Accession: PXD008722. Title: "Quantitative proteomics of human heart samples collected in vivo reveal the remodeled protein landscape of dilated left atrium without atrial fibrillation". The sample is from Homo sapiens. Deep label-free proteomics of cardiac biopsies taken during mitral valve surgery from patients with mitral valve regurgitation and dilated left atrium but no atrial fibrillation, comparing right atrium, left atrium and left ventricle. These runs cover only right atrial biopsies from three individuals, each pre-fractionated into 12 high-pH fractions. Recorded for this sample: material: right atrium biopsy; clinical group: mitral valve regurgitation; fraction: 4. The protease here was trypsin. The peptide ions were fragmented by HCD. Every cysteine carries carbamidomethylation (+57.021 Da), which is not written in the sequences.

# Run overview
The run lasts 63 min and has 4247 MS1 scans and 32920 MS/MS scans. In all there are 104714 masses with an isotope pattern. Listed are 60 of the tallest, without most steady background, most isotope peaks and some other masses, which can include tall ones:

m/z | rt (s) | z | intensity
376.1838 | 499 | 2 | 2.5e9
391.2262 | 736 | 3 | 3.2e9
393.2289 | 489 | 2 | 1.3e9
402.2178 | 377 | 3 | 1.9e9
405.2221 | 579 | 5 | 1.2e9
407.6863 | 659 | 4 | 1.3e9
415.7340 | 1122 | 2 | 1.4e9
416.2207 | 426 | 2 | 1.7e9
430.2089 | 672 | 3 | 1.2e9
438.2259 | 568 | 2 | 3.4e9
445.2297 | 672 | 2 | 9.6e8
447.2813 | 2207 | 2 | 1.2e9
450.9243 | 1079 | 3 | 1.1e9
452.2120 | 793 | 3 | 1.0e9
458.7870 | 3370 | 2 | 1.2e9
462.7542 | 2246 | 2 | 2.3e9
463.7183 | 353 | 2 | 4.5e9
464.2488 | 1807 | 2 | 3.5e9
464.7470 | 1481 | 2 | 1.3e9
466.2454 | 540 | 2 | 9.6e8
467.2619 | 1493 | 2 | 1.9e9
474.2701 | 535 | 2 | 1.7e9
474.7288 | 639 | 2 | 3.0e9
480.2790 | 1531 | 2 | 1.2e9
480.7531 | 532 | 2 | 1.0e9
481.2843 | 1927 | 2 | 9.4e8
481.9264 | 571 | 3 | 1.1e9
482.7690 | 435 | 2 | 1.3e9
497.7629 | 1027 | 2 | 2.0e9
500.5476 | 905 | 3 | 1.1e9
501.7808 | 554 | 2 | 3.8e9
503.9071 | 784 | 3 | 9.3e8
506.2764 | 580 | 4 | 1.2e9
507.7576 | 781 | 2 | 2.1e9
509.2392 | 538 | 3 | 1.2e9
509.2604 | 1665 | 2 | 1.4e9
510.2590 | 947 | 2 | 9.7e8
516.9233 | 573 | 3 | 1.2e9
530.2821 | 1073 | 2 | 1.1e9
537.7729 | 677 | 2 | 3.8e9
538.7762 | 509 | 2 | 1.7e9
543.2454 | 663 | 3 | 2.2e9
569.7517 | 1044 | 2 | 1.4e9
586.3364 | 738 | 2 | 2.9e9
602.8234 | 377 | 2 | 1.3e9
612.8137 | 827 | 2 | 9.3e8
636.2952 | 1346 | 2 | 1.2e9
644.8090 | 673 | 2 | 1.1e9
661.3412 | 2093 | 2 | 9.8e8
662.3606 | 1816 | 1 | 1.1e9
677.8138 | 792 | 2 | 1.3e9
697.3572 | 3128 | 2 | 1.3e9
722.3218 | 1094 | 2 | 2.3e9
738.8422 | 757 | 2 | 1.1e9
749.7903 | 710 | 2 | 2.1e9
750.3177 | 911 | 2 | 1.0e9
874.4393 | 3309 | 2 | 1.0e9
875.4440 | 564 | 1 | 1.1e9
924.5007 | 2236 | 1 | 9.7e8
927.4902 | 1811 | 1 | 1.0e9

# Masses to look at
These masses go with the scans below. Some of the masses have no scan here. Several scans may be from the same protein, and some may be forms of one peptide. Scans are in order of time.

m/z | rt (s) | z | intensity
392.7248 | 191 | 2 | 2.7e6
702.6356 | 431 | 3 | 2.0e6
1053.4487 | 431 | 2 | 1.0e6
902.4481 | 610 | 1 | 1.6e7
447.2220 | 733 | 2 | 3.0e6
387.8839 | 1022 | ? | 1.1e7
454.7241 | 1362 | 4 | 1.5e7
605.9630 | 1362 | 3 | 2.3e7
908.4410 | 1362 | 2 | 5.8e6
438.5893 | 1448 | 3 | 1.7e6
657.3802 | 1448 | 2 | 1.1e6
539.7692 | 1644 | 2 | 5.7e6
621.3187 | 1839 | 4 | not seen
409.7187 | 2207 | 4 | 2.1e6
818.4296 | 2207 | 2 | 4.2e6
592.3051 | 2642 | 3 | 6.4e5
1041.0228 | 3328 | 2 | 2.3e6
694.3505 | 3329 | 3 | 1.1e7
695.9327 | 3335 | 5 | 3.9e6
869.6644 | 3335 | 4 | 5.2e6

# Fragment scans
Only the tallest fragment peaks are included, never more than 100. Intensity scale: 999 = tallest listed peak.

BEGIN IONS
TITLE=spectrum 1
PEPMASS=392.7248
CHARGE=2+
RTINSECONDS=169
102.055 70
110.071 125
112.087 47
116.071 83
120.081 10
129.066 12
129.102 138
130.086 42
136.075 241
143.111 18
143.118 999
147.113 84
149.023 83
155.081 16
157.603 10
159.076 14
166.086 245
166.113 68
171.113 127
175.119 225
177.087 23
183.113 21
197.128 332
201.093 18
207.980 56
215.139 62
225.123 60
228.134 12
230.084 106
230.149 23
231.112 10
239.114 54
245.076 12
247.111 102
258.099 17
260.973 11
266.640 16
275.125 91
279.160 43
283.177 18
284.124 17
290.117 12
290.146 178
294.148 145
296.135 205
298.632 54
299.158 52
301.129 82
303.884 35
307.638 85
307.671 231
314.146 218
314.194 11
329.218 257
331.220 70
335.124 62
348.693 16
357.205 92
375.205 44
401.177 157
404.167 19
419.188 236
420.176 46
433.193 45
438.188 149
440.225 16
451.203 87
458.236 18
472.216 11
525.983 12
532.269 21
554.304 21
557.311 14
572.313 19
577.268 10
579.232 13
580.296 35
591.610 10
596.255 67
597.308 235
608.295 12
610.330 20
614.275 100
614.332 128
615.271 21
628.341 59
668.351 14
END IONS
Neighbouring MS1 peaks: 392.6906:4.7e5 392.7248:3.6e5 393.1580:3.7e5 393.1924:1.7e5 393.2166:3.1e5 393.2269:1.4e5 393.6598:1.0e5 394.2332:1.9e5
Matched peaks: 143.118 a2; 597.308 y5-NH3; 307.671 y5^2; 175.119 y1; 614.332 y5; 171.113 b2; 357.205 y6^2; 331.220 y2; 102.055 Imm-E; 299.158 y5-NH3^2; 112.087 Imm-R-NH3; 279.160 y4^2; 610.330 b6; 284.124 internal-GPE; 440.225 internal-GPER; 348.693 y6-NH3^2; 557.311 y4; 228.134 b3; 314.194 y2-NH3
Suggested sequence: AVGPERR (85%)
Source protein: 60 kDa lysophospholipase (ASPG, Q86U10)

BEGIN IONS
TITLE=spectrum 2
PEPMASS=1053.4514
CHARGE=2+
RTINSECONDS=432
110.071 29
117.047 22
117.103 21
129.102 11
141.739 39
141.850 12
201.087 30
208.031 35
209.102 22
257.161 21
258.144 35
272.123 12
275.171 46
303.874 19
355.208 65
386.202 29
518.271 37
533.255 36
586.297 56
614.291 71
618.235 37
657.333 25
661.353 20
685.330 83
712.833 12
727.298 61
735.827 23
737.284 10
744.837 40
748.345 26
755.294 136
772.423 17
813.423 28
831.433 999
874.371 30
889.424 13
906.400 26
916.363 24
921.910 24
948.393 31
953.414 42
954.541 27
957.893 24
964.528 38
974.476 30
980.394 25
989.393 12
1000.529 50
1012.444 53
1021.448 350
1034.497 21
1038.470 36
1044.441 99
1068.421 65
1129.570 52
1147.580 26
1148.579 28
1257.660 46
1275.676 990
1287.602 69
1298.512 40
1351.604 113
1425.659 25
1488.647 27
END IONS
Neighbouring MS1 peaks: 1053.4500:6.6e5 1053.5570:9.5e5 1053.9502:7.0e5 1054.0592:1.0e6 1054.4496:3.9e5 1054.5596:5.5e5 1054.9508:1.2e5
Matched peaks: 1021.448 y8-NH3; 755.294 b8; 1351.604 y11; 1044.441 parent-H2O^2; 1287.602 y11-CH4SO; 1068.421 b11; 727.298 a8; 275.171 y2; 1298.512 b13; 744.837 y12^2; 618.235 b7; 1038.470 y8; 533.255 y4; 258.144 y2-NH3; 874.371 y15^2; 974.476 y8-CH4SO; 201.087 b2; 110.071 Imm-H; 386.202 y3-H2O; 1488.647 y12; 980.394 b18^2; 916.363 b17^2; 735.827 y12-H2O^2; 257.161 y2-H2O; 661.353 y5; 712.833 y12-CH4SO^2; 272.123 b3; 129.102 y1-H2O; 737.284 b8-H2O
Suggested sequence: AEASSGDHPTDTEM[Oxidation]KEEQK (99%)
Source protein: Peptidyl-prolyl cis-trans isomerase FKBP4 (FKBP4, Q02790)

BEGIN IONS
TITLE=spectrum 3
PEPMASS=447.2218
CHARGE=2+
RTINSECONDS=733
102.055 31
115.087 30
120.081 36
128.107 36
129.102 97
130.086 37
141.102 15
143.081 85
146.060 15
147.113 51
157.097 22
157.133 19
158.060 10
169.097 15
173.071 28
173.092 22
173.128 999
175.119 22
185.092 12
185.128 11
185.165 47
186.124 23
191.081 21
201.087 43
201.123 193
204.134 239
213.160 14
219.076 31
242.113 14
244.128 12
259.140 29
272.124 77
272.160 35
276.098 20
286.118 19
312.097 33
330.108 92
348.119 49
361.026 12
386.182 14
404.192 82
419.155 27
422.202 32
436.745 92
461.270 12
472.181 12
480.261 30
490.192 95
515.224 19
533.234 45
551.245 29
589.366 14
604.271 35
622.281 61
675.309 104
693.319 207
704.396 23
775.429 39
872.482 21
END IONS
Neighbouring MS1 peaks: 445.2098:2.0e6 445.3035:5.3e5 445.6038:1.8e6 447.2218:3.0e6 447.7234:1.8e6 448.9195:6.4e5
Matched peaks: 173.128 a2; 693.319 y6; 201.123 b2; 675.309 y6-H2O; 129.102 y1-H2O; 143.081 internal-AA; 622.281 y5; 147.113 y1; 533.234 y4-H2O; 130.086 y1-NH3; 604.271 y5-H2O; 272.160 b3; 102.055 Imm-E; 115.087 internal-AA-CO; 551.245 y4; 276.098 internal-QM[Oxidation]; 157.133 internal-LA-CO; 185.128 internal-LA
Suggested sequence: SLAAQM[Oxidation]EK (90%)
Source protein: CWF19-like protein 2 (CWF19L2, Q2TBE0)

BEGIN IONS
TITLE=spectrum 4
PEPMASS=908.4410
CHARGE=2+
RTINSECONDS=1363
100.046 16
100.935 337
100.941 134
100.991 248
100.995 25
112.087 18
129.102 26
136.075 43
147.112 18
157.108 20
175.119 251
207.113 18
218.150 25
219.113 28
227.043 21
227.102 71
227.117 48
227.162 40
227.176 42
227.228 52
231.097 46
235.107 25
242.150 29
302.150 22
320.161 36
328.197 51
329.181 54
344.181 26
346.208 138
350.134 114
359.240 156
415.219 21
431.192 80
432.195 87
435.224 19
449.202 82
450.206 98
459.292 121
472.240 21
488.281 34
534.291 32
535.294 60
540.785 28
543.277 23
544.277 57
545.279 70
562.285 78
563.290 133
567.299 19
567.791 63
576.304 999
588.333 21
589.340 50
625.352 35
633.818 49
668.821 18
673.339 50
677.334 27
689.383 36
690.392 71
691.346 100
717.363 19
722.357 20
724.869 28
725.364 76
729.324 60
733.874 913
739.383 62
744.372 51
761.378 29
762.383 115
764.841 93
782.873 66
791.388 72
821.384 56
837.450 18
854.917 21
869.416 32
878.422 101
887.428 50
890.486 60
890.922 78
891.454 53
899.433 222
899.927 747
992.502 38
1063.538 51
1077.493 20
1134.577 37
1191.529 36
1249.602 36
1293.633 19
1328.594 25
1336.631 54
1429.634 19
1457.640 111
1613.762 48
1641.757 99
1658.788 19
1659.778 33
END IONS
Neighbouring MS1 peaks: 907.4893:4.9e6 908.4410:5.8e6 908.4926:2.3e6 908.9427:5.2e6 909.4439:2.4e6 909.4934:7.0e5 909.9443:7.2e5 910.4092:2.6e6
Matched peaks: 576.304 y10^2; 733.874 y13^2; 899.927 parent-NH3^2; 175.119 y1; 899.433 parent-H2O^2; 359.240 y3; 350.134 b3; 1457.640 b13; 1641.757 b15; 764.841 b14^2; 725.364 y13-NH3^2; 791.388 y14^2; 782.873 y14-NH3^2; 567.791 y10-NH3^2; 739.383 y6; 729.324 b13^2; 821.384 b15^2; 1336.631 y12-NH3; 1063.538 y9-NH3; 633.818 y11^2; 1613.762 a15; 136.075 Imm-Y; 992.502 y8-NH3; 1134.577 y10-NH3; 1249.602 y11-NH3; 1191.529 b11; 488.281 y4; 724.869 y13-H2O^2; 540.785 y9^2; 677.334 y12^2; 1328.594 b12; 235.107 b2; 722.357 y6-NH3; 157.108 y1-H2O; 1077.493 b10; 567.299 y10-H2O^2; 1429.634 a13; 668.821 y12-NH3^2; 112.087 Imm-R-NH3; 207.113 a2
Suggested sequence: YADLSDAANRNHEALR (99%)
Source protein: Peripherin (PRPH, P41219)

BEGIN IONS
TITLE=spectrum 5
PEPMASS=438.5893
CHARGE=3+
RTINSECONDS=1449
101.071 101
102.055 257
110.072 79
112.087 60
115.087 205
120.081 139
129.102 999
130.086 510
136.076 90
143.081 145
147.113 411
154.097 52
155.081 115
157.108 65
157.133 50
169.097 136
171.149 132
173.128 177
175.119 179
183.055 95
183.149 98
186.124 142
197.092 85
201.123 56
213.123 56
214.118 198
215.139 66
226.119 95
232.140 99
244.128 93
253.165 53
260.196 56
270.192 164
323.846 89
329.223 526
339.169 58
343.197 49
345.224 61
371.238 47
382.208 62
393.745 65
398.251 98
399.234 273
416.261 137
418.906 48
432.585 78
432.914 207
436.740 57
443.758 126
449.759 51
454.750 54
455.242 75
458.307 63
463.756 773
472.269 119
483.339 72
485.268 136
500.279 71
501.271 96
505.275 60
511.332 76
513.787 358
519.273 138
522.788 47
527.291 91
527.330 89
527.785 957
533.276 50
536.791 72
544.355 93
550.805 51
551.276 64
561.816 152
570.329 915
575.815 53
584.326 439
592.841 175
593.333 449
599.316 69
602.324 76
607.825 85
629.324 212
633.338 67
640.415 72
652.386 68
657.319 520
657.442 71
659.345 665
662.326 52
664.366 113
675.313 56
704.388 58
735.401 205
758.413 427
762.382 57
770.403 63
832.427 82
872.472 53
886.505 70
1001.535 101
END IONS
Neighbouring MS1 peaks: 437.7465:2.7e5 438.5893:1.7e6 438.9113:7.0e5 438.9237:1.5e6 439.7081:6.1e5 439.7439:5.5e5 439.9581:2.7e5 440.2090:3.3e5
Matched peaks: 129.102 y1-H2O; 527.785 b8^2; 570.329 y9-H2O^2; 463.756 b7^2; 329.223 y5^2; 657.319 b5; 130.086 y1-NH3; 584.326 b9^2; 147.113 y1; 513.787 y8-H2O^2; 399.234 b3; 102.055 Imm-E; 629.324 a5; 432.914 parent-NH3^3; 270.192 b2; 519.273 b8-NH3^2; 101.071 Imm-Q; 398.251 internal-LRQ; 544.355 y4; 527.291 internal-ELRQ; 527.330 y4-NH3; 432.585 parent-H2O^3; 511.332 internal-LRQL; 455.242 b7-NH3^2; 640.415 y5-NH3; 657.442 y5; 393.745 y6^2; 770.403 b6; 382.208 b3-NH3; 112.087 Imm-R-NH3; 260.196 y2; 454.750 b7-H2O^2; 575.815 b9-NH3^2; 253.165 b2-NH3; 371.238 a3; 522.788 y8^2
Suggested sequence: RLEEELRQLK (99%)
Source protein: Peripherin (PRPH, P41219) (or a close relative)

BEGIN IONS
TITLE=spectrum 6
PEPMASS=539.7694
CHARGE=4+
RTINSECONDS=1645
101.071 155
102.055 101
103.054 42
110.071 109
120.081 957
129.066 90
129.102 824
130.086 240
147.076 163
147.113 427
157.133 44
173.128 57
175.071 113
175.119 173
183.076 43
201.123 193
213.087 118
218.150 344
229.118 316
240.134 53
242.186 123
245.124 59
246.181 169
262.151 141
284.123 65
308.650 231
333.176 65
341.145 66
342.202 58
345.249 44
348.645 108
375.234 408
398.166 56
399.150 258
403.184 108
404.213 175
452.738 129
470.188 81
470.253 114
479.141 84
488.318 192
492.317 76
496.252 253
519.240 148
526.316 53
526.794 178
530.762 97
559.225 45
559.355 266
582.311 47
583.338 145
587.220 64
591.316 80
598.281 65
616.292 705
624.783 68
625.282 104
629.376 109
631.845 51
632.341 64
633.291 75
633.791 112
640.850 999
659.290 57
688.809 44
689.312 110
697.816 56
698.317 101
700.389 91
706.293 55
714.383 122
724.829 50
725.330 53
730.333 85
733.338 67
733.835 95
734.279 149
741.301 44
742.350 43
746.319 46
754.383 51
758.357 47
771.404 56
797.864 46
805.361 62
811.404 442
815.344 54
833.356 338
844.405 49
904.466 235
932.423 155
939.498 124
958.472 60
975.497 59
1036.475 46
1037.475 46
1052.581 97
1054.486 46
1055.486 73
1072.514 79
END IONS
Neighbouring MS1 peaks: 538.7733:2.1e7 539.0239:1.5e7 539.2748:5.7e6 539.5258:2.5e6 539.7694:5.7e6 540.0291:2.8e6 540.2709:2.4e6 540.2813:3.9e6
Matched peaks: none
Suggested sequence: unassigned
A peptide near this m/z would explain some peaks: VELKGTVRPANDFNPDADAK, 4+, precursor 540.03. Ions: 147.113 y1; 218.150 y2; 229.118 b2; 333.176 y3; 342.202 b3; 404.213 y4; 519.240 y5; 616.292 y6; 730.333 y7

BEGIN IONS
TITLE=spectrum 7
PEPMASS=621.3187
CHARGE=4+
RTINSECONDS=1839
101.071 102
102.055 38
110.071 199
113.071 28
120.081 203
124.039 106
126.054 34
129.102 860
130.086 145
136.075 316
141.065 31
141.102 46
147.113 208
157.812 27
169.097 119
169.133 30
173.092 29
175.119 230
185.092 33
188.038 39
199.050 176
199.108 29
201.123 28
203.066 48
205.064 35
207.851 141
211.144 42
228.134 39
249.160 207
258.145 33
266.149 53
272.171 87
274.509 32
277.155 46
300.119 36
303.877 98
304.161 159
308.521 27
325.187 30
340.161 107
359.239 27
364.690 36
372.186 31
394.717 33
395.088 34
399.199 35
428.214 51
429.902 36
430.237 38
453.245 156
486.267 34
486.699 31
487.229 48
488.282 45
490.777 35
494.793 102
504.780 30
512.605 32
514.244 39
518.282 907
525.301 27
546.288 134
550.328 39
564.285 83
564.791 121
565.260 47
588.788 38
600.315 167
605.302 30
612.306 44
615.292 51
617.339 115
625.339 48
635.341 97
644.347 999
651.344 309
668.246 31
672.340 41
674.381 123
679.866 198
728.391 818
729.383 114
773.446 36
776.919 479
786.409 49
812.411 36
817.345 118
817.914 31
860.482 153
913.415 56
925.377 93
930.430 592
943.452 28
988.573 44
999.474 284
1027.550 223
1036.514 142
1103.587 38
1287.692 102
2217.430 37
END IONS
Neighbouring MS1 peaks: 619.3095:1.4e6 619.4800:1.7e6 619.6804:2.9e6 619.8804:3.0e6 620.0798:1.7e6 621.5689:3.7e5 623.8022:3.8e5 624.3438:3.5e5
Matched peaks: 644.347 y11^2; 518.282 y14^3; 728.391 y13^2; 930.430 b8; 776.919 y14^2; 175.119 y1; 120.081 Imm-F; 679.866 y12^2; 600.315 b5; 304.161 y2; 453.245 b4; 860.482 y7; 546.288 y4; 674.381 y5; 169.097 internal-PA; 340.161 internal-PNQ; 1287.692 y11; 494.793 y8^2; 101.071 Imm-Q; 635.341 y11-H2O^2; 266.149 internal-PPA; 428.214 internal-PSDK; 615.292 internal-PNQFQ; 203.066 internal-SD; 487.229 internal-PNQF; 565.260 internal-PPAPSD; 141.102 internal-PA-CO; 988.573 y8; 211.144 b2; 430.237 y11^3 M+1; 102.055 Imm-E; 300.119 internal-SDP; 429.902 y11^3; 773.446 y6; 185.092 internal-PS; 325.187 b3
Suggested sequence: IPNQFQSDPPAPSDKSVKIEER (99%)
Source protein: Heme-binding protein 1 (HEBP1, Q9NRV9)

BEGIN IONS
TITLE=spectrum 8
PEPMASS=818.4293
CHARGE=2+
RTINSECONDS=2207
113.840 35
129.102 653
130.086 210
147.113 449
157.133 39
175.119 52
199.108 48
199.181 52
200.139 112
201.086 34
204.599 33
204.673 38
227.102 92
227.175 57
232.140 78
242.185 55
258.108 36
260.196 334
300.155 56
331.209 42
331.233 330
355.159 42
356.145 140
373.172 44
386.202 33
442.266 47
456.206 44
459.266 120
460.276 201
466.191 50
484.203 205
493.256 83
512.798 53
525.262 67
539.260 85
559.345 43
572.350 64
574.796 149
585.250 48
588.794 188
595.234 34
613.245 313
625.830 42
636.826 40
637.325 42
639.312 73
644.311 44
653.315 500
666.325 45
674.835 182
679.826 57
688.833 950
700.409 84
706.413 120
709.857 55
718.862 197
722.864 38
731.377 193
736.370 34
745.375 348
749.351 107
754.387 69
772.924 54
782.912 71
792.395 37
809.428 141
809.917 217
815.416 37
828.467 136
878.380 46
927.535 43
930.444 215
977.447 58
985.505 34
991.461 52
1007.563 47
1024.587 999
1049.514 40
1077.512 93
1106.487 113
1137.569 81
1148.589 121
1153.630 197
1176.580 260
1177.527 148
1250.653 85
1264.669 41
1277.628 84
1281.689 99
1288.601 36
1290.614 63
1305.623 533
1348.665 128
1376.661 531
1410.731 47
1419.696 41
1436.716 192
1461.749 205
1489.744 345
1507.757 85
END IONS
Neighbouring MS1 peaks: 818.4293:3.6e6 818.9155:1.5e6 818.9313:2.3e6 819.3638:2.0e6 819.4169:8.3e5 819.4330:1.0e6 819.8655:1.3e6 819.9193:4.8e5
Matched peaks: 688.833 b12^2; 129.102 y1-H2O; 1305.623 b11; 1376.661 b12; 653.315 b11^2; 147.113 y1; 745.375 b13^2; 1489.744 b13; 260.196 y2; 331.233 y3; 1176.580 b10; 809.917 parent-NH3^2; 930.444 b8; 130.086 y1-NH3; 1461.749 a13; 460.276 y4; 718.862 y12^2; 1436.716 y12; 588.794 b10^2; 809.428 parent-H2O^2; 1348.665 a12; 1148.589 a10; 706.413 y6; 200.139 b2; 1077.512 b9; 539.260 b9^2; 1250.653 y10; 1277.628 a11; 1137.569 y9; 782.912 y13^2; 679.826 b12-H2O^2; 300.155 internal-GEL; 709.857 y12-H2O^2; 242.185 y2-H2O; 442.266 y4-H2O; 644.311 b11-H2O^2; 559.345 y5; 625.830 y10^2; 1419.696 y12-NH3; 1049.514 a9; 815.416 b7; 1288.601 b11-NH3; 736.370 b13-H2O^2; 201.086 internal-EA; 386.202 b4
Suggested sequence: AKGELCRDFVEALK (99%)
Source protein: Probable D-lactate dehydrogenase, mitochondrial (LDHD, Q86WU2)

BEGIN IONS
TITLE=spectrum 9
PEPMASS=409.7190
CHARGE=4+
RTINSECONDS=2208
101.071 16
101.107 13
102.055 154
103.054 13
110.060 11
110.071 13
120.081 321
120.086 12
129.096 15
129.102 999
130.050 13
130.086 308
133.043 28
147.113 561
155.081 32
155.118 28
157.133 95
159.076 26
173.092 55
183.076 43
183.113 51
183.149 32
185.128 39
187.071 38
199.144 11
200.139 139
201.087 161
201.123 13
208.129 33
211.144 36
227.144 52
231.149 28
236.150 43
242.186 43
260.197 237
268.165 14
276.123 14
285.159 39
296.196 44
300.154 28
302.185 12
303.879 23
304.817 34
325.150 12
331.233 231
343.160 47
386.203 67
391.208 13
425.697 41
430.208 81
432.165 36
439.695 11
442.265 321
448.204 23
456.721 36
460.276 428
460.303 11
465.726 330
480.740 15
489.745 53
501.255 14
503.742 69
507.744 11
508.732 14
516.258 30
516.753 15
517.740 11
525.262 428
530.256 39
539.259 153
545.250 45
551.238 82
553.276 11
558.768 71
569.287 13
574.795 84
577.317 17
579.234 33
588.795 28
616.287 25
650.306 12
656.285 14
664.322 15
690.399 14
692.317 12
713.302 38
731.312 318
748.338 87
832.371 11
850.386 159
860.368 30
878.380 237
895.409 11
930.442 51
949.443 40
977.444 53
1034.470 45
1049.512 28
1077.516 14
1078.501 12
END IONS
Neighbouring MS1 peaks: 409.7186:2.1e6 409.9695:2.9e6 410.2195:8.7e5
Same neutral mass as scan 8, in a different charge state and at about the same time. Shared peaks include scan 8's b8, b9, b9^2, b10^2, y1, y2, y3 and y4.
Matched peaks: 129.102 y1-H2O; 147.113 y1; 460.276 y4; 465.726 b8^2; 442.265 y4-H2O; 120.081 b3-H2O^2; 130.086 y1-NH3; 260.197 y2; 331.233 y3; 201.087 internal-EA; 102.055 Imm-E; 539.259 b9^2; 200.139 b2; 157.133 internal-AL-CO; 386.203 b4; 173.092 internal-EA-CO; 183.113 b2-NH3; 930.442 b8; 545.250 internal-LCRD; 183.076 internal-EA-H2O; 242.186 y2-H2O; 530.256 b9-H2O^2; 185.128 internal-AL; 187.071 internal-GE; 456.721 b8-H2O^2; 432.165 internal-CRD; 579.234 internal-CRDF; 300.154 internal-GEL; 133.043 Imm-C(cam); 588.795 b10^2; 1049.512 a9; 159.076 internal-GE-CO; 1077.516 b9; 101.107 Imm-K; 569.287 y9^2
Suggested sequence: AKGELCRDFVEALK (99%)
Source protein: Probable D-lactate dehydrogenase, mitochondrial (LDHD, Q86WU2)

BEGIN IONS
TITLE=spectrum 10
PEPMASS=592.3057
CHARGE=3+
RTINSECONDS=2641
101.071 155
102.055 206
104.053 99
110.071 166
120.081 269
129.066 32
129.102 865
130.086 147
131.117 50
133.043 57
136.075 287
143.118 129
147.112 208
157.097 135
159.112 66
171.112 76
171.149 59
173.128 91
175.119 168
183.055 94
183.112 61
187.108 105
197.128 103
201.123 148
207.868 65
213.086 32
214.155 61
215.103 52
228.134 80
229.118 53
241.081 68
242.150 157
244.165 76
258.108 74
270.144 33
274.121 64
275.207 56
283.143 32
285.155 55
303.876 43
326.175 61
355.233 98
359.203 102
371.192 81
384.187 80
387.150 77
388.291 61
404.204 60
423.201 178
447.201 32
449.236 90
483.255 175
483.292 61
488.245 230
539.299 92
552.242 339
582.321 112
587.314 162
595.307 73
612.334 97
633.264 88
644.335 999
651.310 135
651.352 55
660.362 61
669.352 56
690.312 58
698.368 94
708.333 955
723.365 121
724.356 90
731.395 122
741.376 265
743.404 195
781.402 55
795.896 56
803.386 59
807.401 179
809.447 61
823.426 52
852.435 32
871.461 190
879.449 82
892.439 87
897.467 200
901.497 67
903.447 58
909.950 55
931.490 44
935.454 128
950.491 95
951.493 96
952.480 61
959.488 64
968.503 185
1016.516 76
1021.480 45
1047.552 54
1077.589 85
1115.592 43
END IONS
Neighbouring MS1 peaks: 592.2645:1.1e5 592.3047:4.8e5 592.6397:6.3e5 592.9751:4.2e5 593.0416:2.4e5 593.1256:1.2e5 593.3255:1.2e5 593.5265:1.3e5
Matched peaks: 644.335 y6-CH4SO; 708.333 y6; 552.242 y4; 741.376 b6; 488.245 y4-CH4SO; 102.055 Imm-E; 897.467 b8; 743.404 y7-CH4SO; 871.461 y9-CH4SO; 968.503 b9; 807.401 y7; 423.201 y3; 175.119 y1; 587.314 y5-CH4SO; 242.150 b2; 101.071 a1; 651.310 y5; 935.454 y9; 723.365 b6-H2O; 359.203 y3-CH4SO; 104.053 Imm-M; 355.233 b3; 612.334 b5; 951.493 b9-H2O M+1; 950.491 b9-H2O; 724.356 b6-NH3; 879.449 b8-H2O; 371.192 internal-LQE; 228.134 internal-VGA; 387.150 internal-QEE; 1016.516 y10-H2O; 595.307 b5-NH3; 483.292 b4; 214.155 a2; 404.204 y7^2; 285.155 internal-GAVG
Suggested sequence: QLLQEEVGAVGVETM[Oxidation]R (99%)
Source protein: Probable D-lactate dehydrogenase, mitochondrial (LDHD, Q86WU2)

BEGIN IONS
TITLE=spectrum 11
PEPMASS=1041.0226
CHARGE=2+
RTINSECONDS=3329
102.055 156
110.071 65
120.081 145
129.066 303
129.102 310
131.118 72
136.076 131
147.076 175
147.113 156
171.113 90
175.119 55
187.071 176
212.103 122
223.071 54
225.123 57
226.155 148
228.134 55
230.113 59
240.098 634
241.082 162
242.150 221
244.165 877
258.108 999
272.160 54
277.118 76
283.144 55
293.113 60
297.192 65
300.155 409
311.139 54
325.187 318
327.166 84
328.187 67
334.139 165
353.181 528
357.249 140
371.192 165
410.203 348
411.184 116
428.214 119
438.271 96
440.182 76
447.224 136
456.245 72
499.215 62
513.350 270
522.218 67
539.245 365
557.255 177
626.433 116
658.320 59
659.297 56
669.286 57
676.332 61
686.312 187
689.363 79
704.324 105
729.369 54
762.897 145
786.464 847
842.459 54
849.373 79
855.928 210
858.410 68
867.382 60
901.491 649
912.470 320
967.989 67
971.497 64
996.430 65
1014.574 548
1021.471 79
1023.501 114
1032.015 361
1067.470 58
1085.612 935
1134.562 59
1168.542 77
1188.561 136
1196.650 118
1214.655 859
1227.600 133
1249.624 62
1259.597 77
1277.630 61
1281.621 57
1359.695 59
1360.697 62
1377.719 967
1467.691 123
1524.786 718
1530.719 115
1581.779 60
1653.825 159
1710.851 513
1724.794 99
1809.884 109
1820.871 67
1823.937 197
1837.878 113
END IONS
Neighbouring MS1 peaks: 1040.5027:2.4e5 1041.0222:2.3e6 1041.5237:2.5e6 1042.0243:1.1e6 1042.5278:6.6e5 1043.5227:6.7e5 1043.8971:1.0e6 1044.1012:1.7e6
Matched peaks: 258.108 b2; 1377.719 y11; 1085.612 y9; 244.165 y2; 1214.655 y10; 786.464 y6; 1524.786 y12; 901.491 y7; 240.098 b2-H2O; 1014.574 y8; 353.181 b3-H2O; 1710.851 y14; 300.155 internal-LGE; 539.245 b5-H2O; 1032.015 parent-H2O^2; 410.203 b4-H2O; 912.470 y15^2; 129.102 y1-H2O; 513.350 y4; 242.150 internal-QL; 855.928 y14^2; 1823.937 y15; 686.312 b6-H2O; 557.255 b5; 187.071 internal-GE; 371.192 b3; 334.139 internal-GEF; 241.082 b2-NH3; 1653.825 y13; 102.055 a1; 147.113 y1; 226.155 y2-H2O; 120.081 Imm-F; 762.897 y12^2; 357.249 y3; 447.224 internal-LGEF; 136.076 Imm-Y; 428.214 b4; 1196.650 y10-H2O; 411.184 b4-NH3; 626.433 y5; 1837.878 b15; 1809.884 a15; 704.324 b6; 1724.794 b14; 171.113 internal-LG; 849.373 b7-H2O; 689.363 y11^2; 277.118 internal-EF; 440.182 internal-EFY; 967.989 y16-NH3^2; 996.430 b8; 1360.697 y11-NH3; 676.332 a6; 867.382 b7; 293.113 internal-YE; 1359.695 y11-H2O; 230.113 a2; 1067.470 b9; 283.144 internal-FY-CO; 311.139 internal-FY
Suggested sequence: EQLGEFYEALDCLRIPK (99%)
Source protein: Alpha-1-acid glycoprotein 1 (ORM1, P02763)

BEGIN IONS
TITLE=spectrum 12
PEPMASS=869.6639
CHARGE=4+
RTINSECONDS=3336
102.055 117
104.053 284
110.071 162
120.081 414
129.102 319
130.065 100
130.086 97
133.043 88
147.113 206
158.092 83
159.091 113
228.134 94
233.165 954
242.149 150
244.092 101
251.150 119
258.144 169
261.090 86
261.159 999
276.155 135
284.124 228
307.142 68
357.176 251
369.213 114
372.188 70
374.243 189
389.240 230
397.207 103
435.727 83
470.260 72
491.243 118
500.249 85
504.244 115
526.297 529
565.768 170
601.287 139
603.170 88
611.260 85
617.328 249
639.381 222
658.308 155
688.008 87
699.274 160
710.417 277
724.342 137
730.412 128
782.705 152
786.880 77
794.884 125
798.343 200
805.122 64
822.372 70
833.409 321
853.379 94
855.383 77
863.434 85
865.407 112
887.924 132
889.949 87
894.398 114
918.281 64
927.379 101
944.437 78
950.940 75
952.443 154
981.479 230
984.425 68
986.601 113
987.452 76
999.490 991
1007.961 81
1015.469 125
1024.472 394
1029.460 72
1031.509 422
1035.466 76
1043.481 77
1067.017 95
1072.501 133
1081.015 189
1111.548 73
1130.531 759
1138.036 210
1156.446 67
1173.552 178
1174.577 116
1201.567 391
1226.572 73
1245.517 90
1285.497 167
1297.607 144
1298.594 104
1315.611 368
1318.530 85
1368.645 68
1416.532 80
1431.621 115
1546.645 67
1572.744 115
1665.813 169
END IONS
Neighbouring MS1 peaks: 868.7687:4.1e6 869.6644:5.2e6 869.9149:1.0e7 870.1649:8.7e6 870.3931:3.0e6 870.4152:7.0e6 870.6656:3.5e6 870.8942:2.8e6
Matched peaks: 261.159 b2; 999.490 y8; 233.165 a2; 1130.531 y9; 526.297 y4; 120.081 Imm-F; 1024.472 b17^2; 1201.567 y10; 1315.611 y11; 129.102 y1-H2O; 104.053 Imm-M; 710.417 y6; 357.176 internal-LQD; 617.328 b5; 981.479 y8-H2O; 389.240 y3; 639.381 y5; 1138.036 b19^2; 147.113 y1; 374.243 b3; 1081.015 b18^2; 1173.552 b20^2; 565.768 y9^2; 258.144 y2-H2O; 110.071 Imm-H; 658.308 y11^2; 952.443 b15^2; 782.705 b20^3; 242.149 internal-LQ; 1297.607 y11-H2O; 601.287 y10^2; 276.155 y2; 1072.501 y27^3; 887.924 b14^2; 730.412 b6; 794.884 b13^2; 1015.469 b17-H2O^2; 251.150 internal-LH; 491.243 y8-H2O^2; 102.055 Imm-E; 504.244 internal-FLQD; 1572.744 y14; 159.091 Imm-W; 986.601 b8; 865.407 parent-NH3^4; 1298.594 y11-NH3; 244.092 internal-QD; 130.086 y1-NH3; 228.134 internal-LN; 1245.517 y21^2; 603.170 internal-PDCDD; 133.043 Imm-C(cam); 261.090 internal-ME; 500.249 y8^2; 435.727 y7^2; 944.437 y16^2; 786.880 y14^2; 987.452 b16-NH3^2; 470.260 internal-LQDI; 372.188 internal-SGLN
Suggested sequence: IFLQDIKKPDCDDWESGLNAMECALHLEK (99%)
Source protein: Ferritin heavy chain (FTH1, P02794)

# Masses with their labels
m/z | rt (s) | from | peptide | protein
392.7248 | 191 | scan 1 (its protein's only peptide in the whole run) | AVGPERR | ASPG (rests on one peptide)
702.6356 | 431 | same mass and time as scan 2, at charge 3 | AEASSGDHPTDTEM[Oxidation]KEEQK | FKBP4
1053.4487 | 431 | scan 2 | AEASSGDHPTDTEM[Oxidation]KEEQK | FKBP4
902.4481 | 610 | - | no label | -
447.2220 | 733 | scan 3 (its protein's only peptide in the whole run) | SLAAQM[Oxidation]EK | CWF19L2 (rests on one peptide)
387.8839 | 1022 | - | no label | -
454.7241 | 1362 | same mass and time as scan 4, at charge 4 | YADLSDAANRNHEALR | PRPH
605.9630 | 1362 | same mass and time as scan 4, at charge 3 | YADLSDAANRNHEALR | PRPH
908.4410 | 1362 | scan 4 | YADLSDAANRNHEALR | PRPH
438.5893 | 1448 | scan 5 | RLEEELRQLK | PRPH (or a close relative)
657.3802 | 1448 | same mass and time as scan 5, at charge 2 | RLEEELRQLK | PRPH (or a close relative)
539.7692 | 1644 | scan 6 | no label | -
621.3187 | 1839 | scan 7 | IPNQFQSDPPAPSDKSVKIEER | HEBP1
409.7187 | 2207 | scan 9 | AKGELCRDFVEALK | LDHD
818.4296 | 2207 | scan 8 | AKGELCRDFVEALK | LDHD
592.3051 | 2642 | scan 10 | QLLQEEVGAVGVETM[Oxidation]R | LDHD
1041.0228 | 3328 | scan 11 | EQLGEFYEALDCLRIPK | ORM1
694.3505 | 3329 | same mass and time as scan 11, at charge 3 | EQLGEFYEALDCLRIPK | ORM1
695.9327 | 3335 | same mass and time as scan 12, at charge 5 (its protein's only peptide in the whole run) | IFLQDIKKPDCDDWESGLNAMECALHLEK | FTH1 (rests on one peptide)
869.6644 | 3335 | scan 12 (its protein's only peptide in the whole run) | IFLQDIKKPDCDDWESGLNAMECALHLEK | FTH1 (rests on one peptide)

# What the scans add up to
- Scans 4 and 5: 2 peptides of Peripherin (PRPH, P41219). These scans cover residues 291-306 and 360-369 of its 470 residues. 1 of the peptides could also come from a close relative.
- Scans 8, 9 and 10: 2 peptides of Probable D-lactate dehydrogenase, mitochondrial (LDHD, Q86WU2). These scans cover residues 23-36 and 474-489 of its 507 residues.